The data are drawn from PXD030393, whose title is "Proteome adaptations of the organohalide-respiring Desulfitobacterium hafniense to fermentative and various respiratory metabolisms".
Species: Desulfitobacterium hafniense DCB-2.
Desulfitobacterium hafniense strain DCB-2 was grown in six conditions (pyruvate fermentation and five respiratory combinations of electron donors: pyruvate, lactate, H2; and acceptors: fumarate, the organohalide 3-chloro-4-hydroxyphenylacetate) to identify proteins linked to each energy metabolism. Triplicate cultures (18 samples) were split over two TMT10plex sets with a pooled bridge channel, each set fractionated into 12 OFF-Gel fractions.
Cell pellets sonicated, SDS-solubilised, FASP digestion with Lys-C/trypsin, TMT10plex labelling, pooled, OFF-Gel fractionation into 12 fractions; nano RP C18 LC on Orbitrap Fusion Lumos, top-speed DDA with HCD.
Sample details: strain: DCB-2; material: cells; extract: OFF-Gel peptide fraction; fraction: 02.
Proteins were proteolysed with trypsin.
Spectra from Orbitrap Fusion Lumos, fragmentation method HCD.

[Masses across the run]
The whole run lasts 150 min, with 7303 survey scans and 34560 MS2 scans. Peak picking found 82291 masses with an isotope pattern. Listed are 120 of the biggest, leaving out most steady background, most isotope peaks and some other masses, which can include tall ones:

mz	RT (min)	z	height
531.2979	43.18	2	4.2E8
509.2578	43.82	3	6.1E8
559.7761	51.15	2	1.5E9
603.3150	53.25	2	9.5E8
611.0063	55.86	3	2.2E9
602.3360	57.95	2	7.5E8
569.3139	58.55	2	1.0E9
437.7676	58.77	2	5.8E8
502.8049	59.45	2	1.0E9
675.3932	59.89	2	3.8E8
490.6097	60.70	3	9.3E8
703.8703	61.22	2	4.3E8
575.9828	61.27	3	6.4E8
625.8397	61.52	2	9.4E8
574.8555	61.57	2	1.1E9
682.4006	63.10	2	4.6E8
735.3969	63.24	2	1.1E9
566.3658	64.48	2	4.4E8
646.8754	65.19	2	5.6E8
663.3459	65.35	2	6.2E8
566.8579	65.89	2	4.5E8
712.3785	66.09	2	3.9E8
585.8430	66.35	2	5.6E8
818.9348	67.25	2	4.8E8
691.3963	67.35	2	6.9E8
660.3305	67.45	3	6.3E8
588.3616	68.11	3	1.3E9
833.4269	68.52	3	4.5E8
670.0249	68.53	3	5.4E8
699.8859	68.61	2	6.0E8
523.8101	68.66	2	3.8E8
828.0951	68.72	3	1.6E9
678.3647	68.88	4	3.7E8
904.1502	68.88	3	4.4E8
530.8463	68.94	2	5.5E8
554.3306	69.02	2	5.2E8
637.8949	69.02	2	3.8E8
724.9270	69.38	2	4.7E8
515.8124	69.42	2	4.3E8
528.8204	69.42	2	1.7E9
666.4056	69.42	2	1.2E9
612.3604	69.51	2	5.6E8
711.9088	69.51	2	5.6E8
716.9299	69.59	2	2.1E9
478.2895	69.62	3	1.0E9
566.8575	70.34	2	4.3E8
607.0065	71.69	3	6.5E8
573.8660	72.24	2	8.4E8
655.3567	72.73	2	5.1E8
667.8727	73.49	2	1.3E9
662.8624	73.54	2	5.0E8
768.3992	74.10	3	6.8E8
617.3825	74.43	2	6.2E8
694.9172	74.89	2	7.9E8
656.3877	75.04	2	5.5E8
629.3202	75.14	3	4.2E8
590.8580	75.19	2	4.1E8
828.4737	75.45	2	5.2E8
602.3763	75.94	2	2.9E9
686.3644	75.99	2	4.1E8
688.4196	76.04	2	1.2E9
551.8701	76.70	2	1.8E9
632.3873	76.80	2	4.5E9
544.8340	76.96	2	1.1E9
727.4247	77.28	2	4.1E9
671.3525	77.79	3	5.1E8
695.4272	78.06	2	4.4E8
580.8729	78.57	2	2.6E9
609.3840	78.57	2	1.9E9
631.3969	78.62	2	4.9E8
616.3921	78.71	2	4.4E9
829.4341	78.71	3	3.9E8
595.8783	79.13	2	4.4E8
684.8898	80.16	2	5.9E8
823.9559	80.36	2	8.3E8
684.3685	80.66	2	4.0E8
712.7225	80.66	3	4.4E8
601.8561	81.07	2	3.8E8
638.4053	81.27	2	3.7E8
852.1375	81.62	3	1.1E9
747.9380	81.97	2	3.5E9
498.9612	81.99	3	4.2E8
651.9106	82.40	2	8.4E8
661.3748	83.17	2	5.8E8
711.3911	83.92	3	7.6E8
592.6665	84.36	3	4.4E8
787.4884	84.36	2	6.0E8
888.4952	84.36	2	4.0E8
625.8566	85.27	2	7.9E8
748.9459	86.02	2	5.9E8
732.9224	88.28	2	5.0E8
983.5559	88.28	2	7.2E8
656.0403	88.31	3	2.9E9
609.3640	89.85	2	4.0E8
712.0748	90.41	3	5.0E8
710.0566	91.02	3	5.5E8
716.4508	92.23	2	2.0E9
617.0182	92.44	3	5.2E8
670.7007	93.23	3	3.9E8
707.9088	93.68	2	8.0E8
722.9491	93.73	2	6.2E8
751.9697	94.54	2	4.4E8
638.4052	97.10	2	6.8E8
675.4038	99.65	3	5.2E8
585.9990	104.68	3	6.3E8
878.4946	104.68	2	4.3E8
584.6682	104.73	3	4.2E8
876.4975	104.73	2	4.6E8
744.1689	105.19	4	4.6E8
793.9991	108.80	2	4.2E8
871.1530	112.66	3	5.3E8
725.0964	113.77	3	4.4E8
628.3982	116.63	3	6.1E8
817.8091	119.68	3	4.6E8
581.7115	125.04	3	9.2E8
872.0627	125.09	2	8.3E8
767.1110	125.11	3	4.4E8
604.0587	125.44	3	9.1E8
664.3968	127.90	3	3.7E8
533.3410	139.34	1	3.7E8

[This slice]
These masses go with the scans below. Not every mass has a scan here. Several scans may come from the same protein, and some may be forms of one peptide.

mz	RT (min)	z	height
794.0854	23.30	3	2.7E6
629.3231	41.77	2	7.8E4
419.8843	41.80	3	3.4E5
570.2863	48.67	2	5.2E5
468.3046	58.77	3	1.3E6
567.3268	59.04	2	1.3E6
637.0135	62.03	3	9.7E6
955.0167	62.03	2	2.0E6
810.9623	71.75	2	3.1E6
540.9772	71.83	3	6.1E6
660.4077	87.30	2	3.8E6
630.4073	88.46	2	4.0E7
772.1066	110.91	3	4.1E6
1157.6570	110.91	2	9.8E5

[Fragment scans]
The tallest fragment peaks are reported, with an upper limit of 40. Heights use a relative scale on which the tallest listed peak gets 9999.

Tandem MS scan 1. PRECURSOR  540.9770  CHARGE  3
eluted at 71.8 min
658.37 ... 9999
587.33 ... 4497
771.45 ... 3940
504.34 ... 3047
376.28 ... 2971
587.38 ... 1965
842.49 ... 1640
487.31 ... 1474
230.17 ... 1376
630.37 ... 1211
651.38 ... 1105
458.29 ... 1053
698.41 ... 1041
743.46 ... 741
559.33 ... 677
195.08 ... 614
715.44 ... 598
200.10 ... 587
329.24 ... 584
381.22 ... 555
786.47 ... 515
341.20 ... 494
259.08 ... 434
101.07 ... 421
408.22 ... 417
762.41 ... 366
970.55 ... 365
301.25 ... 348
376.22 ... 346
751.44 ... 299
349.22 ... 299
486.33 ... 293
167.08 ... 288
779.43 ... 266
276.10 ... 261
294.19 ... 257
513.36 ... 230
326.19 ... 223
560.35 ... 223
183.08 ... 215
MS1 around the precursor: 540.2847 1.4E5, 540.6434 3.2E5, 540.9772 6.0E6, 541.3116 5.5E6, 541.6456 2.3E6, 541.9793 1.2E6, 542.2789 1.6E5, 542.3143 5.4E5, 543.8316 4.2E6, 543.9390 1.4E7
Assignment: [TMT6plex]-VEEAIAQM[Oxidation]QK[TMT6plex] (0.99)
Source protein: Methyl-accepting chemotaxis sensory transducer (Dhaf_3136, B8G098)
Fragment ions:
mz,ion
101.07,imm. Q
200.10,internal-AQ
230.17,whole tag
276.10,internal-QM[Oxidation]
294.19,y3-CH4SO²⁺
301.25,a1
326.19,y3²⁺
329.24,b1
376.28,y1
458.29,b2
486.33,y2-H2O
487.31,y2-NH3
504.34,y2
559.33,a3
587.33,b3
587.38,y3-CH4SO
630.37,a4
651.38,y3
658.37,b4
715.44,y4-CH4SO
743.46,a5
762.41,y4-NH3
771.45,b5
779.43,y4
786.47,y5-CH4SO
842.49,b6
970.55,b7

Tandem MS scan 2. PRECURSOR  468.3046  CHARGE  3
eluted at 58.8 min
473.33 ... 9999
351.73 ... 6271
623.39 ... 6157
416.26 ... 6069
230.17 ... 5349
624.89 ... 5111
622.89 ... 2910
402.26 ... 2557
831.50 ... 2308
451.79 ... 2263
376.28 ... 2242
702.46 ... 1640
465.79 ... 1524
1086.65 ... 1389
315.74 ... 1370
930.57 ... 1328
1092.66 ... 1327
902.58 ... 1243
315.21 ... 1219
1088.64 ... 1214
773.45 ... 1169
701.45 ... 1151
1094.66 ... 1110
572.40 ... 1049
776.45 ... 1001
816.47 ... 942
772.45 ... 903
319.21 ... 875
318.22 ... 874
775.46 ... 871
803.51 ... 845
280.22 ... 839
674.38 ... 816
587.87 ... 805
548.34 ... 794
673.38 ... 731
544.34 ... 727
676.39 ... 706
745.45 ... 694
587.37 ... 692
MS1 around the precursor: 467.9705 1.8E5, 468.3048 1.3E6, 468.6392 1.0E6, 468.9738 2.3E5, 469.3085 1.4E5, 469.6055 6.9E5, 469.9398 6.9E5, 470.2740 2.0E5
Assignment: [TMT6plex]-IQNFVVPK[TMT6plex] (0.85)
Source protein: 4Fe-4S ferredoxin-type domain-containing protein (Dhaf_0829, B8FX06)
Fragment ions:
mz,ion
230.17,whole tag
376.28,y1
473.33,y2
572.40,y3
803.51,a5
831.50,b5
902.58,a6
930.57,b6

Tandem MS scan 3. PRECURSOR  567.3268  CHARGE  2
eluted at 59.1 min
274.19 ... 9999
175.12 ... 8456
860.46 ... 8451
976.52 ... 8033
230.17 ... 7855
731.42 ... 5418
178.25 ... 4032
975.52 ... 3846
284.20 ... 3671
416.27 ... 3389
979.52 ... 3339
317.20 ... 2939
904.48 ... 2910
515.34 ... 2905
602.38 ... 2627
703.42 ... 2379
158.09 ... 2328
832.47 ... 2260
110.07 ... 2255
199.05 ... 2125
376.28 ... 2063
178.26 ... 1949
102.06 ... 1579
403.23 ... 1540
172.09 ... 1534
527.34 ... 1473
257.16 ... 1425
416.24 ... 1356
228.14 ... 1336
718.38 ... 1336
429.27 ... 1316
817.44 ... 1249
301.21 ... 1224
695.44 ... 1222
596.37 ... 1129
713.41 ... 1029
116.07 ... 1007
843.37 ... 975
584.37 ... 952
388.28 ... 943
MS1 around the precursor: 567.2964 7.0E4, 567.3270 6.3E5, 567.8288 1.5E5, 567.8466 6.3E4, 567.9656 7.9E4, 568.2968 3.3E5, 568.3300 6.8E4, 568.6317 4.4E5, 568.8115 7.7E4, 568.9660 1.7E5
Assignment: [TMT6plex]-SVVSEEVR (0.99)
Source protein: Methyl-accepting chemotaxis sensory transducer (Dhaf_3136, B8G098)
Fragment ions:
mz,ion
102.06,imm. E
158.09,y1-NH3
175.12,y1
230.17,whole tag
257.16,y2-NH3
274.19,y2
317.20,b1
388.28,a2
403.23,y3
416.27,b2
515.34,b3
584.37,b4-H2O
602.38,b4
703.42,a5
713.41,b5-H2O
718.38,y6
731.42,b5
817.44,y7
832.47,a6
860.46,b6

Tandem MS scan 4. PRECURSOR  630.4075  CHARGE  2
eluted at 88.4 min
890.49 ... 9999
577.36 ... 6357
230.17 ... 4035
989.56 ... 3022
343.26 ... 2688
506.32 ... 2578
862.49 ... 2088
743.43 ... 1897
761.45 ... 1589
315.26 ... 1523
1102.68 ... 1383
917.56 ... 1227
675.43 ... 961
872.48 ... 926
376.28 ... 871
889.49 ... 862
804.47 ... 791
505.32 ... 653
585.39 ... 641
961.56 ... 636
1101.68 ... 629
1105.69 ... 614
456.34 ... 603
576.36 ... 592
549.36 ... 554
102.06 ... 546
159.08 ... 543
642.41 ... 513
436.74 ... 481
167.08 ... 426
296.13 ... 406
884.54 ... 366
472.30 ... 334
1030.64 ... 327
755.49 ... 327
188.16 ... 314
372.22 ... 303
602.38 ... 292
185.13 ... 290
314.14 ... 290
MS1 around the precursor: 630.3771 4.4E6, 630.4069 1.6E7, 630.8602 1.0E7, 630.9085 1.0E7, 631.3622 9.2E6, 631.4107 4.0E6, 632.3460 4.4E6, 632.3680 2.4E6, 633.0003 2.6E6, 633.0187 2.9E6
Assignment: [TMT6plex]-IIEGLEK[TMT6plex] (0.75); [TMT6plex]-IIEGIEK[TMT6plex] (0.25)
Source protein: Methyl-accepting chemotaxis sensory transducer (Dhaf_3136, B8G098)
Fragment ions for the first candidate:
mz,ion
102.06,imm. E
230.17,whole tag
315.26,a1
343.26,b1
376.28,y1
456.34,b2
505.32,y2
585.39,b3
642.41,b4
675.43,y4
755.49,b5
804.47,y5
884.54,b6
917.56,y6

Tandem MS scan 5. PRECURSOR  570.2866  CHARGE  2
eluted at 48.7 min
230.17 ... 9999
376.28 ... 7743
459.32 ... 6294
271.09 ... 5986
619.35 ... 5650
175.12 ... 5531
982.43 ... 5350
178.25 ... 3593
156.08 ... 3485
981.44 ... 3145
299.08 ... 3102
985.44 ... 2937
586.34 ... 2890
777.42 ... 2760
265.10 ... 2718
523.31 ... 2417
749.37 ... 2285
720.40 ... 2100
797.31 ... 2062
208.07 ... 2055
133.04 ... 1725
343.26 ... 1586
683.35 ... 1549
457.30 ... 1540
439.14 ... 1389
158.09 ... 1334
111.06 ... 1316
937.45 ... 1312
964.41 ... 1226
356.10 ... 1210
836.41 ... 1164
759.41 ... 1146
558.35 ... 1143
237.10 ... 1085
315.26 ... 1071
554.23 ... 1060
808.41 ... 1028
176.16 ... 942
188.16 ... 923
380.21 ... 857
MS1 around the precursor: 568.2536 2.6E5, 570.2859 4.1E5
Assignment: [TMT6plex]-INEM[Dioxidation]SER (0.90)
Source protein: Methyl-accepting chemotaxis sensory transducer (Dhaf_3136, B8G098)
Fragment ions:
mz,ion
158.09,y1-NH3
175.12,y1
230.17,whole tag
315.26,a1
343.26,b1
457.30,b2
554.23,y4
558.35,a3
586.34,b3
749.37,b4
797.31,y6
808.41,a5
836.41,b5

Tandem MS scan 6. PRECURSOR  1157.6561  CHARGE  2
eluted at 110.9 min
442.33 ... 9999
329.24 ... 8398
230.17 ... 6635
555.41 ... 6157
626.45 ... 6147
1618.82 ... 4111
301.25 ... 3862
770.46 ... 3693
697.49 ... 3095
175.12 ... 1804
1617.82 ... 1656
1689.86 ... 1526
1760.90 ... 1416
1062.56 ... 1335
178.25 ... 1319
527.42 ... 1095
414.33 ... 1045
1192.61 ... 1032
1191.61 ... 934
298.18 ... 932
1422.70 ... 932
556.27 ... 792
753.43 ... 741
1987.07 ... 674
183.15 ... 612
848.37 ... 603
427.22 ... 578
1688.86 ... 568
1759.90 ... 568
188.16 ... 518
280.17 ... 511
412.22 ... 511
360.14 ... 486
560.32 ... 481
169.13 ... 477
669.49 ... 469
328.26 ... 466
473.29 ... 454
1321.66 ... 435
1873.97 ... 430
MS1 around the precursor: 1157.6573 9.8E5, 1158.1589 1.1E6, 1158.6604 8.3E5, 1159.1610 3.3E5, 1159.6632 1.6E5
Assignment: [TMT6plex]-VLIAAPVTEEYEPISNLAR (0.99)
Source protein: Methyl-accepting chemotaxis sensory transducer (Dhaf_3136, B8G098)
Fragment ions:
mz,ion
175.12,y1
230.17,whole tag
280.17,internal-PVT-H2O
298.18,internal-PVT
301.25,a1
329.24,b1
360.14,internal-TEE
412.22,internal-PISN
414.33,a2
427.22,internal-PVTE
442.33,b2
473.29,y4
527.42,a3
555.41,b3
556.27,internal-PVTEE
560.32,y5
626.45,b4
669.49,a5
697.49,b5
753.43,y7-NH3
770.46,y7
1062.56,y9
1191.61,y10
1192.61,y10 M+1
1617.82,y14
1688.86,y15
1759.90,y16

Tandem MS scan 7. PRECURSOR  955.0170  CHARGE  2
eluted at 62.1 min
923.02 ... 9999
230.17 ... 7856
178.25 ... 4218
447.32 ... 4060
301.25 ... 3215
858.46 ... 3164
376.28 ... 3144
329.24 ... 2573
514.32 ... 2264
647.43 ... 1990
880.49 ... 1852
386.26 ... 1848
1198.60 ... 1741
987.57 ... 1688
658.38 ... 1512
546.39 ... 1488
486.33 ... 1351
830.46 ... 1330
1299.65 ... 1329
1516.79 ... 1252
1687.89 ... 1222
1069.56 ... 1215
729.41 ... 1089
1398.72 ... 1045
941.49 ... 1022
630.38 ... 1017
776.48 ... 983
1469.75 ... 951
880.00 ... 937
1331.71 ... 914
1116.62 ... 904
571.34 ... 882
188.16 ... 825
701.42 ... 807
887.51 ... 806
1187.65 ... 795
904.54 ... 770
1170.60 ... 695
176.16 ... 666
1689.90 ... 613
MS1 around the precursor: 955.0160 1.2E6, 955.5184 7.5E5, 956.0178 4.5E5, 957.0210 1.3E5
Assignment: [TMT6plex]-VGQGSAEM[Oxidation]QETVAK[TMT6plex] (0.99)
Source protein: Methyl-accepting chemotaxis sensory transducer (Dhaf_3136, B8G098)
Fragment ions:
mz,ion
230.17,whole tag
301.25,a1
329.24,b1
376.28,y1
386.26,b2
447.32,y2
486.33,a3
514.32,b3
546.39,y3
571.34,b4
630.38,a5
647.43,y4
658.38,b5
701.42,a6
729.41,b6
776.48,y5
830.46,a7
858.46,b7
887.51,y6-NH3
904.54,y6
923.02,p-CH4SO²⁺
941.49,b8-CH4SO
987.57,y7-CH4SO
1069.56,b9-CH4SO
1116.62,y8-CH4SO
1187.65,y9-CH4SO
1198.60,b10-CH4SO
1299.65,b11-CH4SO
1331.71,y11-CH4SO
1398.72,b12-CH4SO
1469.75,b13-CH4SO
1516.79,y13-CH4SO

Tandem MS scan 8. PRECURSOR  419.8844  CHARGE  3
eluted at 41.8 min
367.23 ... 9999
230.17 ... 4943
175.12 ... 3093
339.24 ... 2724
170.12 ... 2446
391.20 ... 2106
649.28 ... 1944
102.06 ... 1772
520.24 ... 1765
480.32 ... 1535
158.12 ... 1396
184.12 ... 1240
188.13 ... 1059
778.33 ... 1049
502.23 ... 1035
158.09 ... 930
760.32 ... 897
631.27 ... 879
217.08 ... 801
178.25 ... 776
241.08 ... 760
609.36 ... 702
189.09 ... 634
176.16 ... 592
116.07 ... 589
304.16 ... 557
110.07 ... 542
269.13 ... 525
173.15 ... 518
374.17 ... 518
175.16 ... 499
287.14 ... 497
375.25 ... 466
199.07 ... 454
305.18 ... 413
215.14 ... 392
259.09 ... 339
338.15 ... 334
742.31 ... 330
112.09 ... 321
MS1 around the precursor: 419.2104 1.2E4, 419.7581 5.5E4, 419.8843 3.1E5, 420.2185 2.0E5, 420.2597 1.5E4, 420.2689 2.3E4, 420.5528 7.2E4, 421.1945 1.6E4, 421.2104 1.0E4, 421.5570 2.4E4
Assignment: [TMT6plex]-HLEEESQ[Deamidated]R (0.99)
Source protein: Methyl-accepting chemotaxis sensory transducer (Dhaf_3136, B8G098)
Fragment ions:
mz,ion
102.06,imm. E
110.07,imm. H
112.09,imm. R-NH3
158.09,y1-NH3
175.12,y1
184.12,b1²⁺
189.09,internal-ES-CO
199.07,internal-ES-H2O
217.08,internal-ES
230.17,whole tag
241.08,internal-EE-H2O
259.09,internal-EE
287.14,y2-NH3
304.16,y2
305.18,b3²⁺
339.24,a1
367.23,b1
374.17,y3-NH3
391.20,y3
480.32,b2
502.23,y4-H2O
520.24,y4
609.36,b3
631.27,y5-H2O
649.28,y5
760.32,y6-H2O
778.33,y6

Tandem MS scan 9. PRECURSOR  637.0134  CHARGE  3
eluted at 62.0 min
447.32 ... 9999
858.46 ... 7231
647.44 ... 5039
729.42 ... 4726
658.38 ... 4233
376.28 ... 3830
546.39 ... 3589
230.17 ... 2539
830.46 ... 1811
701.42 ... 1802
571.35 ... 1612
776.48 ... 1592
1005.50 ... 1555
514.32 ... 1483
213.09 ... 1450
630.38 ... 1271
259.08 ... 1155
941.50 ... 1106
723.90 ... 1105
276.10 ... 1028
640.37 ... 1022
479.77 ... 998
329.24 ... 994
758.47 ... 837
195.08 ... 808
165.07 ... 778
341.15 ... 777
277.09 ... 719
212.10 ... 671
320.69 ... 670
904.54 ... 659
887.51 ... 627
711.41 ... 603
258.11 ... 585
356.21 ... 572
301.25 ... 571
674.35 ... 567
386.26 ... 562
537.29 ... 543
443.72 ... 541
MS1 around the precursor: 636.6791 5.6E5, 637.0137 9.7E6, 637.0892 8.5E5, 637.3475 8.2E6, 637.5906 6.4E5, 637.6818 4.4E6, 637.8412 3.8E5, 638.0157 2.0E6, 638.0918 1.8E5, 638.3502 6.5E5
Same neutral mass as scan 7, in a different charge state and at about the same time. Recurring here: that scan's b6, b7, y1, y2, y3, y4, y5 and y6.
Assignment: [TMT6plex]-VGQGSAEM[Oxidation]QETVAK[TMT6plex] (0.99)
Source protein: Methyl-accepting chemotaxis sensory transducer (Dhaf_3136, B8G098)
Fragment ions:
mz,ion
230.17,whole tag
258.11,internal-QE
259.08,internal-EM[Oxidation]-H2O
276.10,internal-M[Oxidation]Q
277.09,internal-EM[Oxidation]
301.25,a1
329.24,b1
376.28,y1
386.26,b2
447.32,y2
514.32,b3
546.39,y3
571.35,b4
630.38,a5
640.37,b5-H2O
647.44,y4
658.38,b5
701.42,a6
711.41,b6-H2O
729.42,b6
758.47,y5-H2O
776.48,y5
830.46,a7
858.46,b7
887.51,y6-NH3
904.54,y6
941.50,b8-CH4SO
1005.50,b8

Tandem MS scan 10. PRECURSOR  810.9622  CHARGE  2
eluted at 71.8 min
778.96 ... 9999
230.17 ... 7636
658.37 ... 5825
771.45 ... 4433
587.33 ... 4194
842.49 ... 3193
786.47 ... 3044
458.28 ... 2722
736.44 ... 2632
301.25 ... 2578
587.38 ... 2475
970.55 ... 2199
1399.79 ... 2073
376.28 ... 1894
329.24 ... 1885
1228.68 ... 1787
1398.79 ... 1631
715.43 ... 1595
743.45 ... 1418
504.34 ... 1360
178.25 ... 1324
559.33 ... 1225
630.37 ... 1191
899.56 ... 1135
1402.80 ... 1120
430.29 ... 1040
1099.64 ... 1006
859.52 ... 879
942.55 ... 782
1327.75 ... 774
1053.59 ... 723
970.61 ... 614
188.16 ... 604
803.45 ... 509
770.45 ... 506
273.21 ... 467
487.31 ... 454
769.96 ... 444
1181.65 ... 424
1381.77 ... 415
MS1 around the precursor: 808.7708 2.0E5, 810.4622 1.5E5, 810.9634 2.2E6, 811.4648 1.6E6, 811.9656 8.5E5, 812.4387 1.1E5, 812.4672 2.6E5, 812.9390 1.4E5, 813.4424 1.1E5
Same neutral mass as scan 1, in a different charge state and at about the same time. Shared peaks include scan 1's b2, b3, b4, b5, b6, b7, y1 and y2.
Assignment: [TMT6plex]-VEEAIAQM[Oxidation]QK[TMT6plex] (0.99)
Source protein: Methyl-accepting chemotaxis sensory transducer (Dhaf_3136, B8G098)
Fragment ions:
mz,ion
230.17,whole tag
301.25,a1
329.24,b1
376.28,y1
430.29,a2
458.28,b2
487.31,y2-NH3
504.34,y2
559.33,a3
587.33,b3
587.38,y3-CH4SO
630.37,a4
658.37,b4
715.43,y4-CH4SO
743.45,a5
771.45,b5
778.96,p-CH4SO²⁺
786.47,y5-CH4SO
842.49,b6
899.56,y6-CH4SO
942.55,a7
970.55,b7
1053.59,b8-CH4SO
1099.64,y8-CH4SO
1181.65,b9-CH4SO
1228.68,y9-CH4SO

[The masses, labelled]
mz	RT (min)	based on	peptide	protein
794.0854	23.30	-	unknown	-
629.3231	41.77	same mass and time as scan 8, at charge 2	[TMT6plex]-HLEEESQ[Deamidated]R	Methyl-accepting chemotaxis sensory transducer (B8G098)
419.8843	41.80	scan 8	[TMT6plex]-HLEEESQ[Deamidated]R	Methyl-accepting chemotaxis sensory transducer (B8G098)
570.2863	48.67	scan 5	[TMT6plex]-INEM[Dioxidation]SER	Methyl-accepting chemotaxis sensory transducer (B8G098)
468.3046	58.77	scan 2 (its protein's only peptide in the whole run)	[TMT6plex]-IQNFVVPK[TMT6plex]	4Fe-4S ferredoxin-type domain-containing protein (B8FX06) (rests on one peptide)
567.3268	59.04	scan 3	[TMT6plex]-SVVSEEVR	Methyl-accepting chemotaxis sensory transducer (B8G098)
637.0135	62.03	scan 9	[TMT6plex]-VGQGSAEM[Oxidation]QETVAK[TMT6plex]	Methyl-accepting chemotaxis sensory transducer (B8G098)
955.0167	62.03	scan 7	[TMT6plex]-VGQGSAEM[Oxidation]QETVAK[TMT6plex]	Methyl-accepting chemotaxis sensory transducer (B8G098)
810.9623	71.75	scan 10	[TMT6plex]-VEEAIAQM[Oxidation]QK[TMT6plex]	Methyl-accepting chemotaxis sensory transducer (B8G098)
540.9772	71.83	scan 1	[TMT6plex]-VEEAIAQM[Oxidation]QK[TMT6plex]	Methyl-accepting chemotaxis sensory transducer (B8G098)
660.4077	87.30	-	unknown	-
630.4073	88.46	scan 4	[TMT6plex]-IIEGLEK[TMT6plex] (I or L uncertain)	Methyl-accepting chemotaxis sensory transducer (B8G098)
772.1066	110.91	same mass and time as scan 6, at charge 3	[TMT6plex]-VLIAAPVTEEYEPISNLAR	Methyl-accepting chemotaxis sensory transducer (B8G098)
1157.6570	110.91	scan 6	[TMT6plex]-VLIAAPVTEEYEPISNLAR	Methyl-accepting chemotaxis sensory transducer (B8G098)

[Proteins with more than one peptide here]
- Scans 1, 3, 4, 5, 6, 7, 8, 9 and 10: 7 peptides of Methyl-accepting chemotaxis sensory transducer (Dhaf_3136, B8G098). These scans cover residues 280-298, 423-437, 463-486, 530-537 and 627-633 of its 678 residues.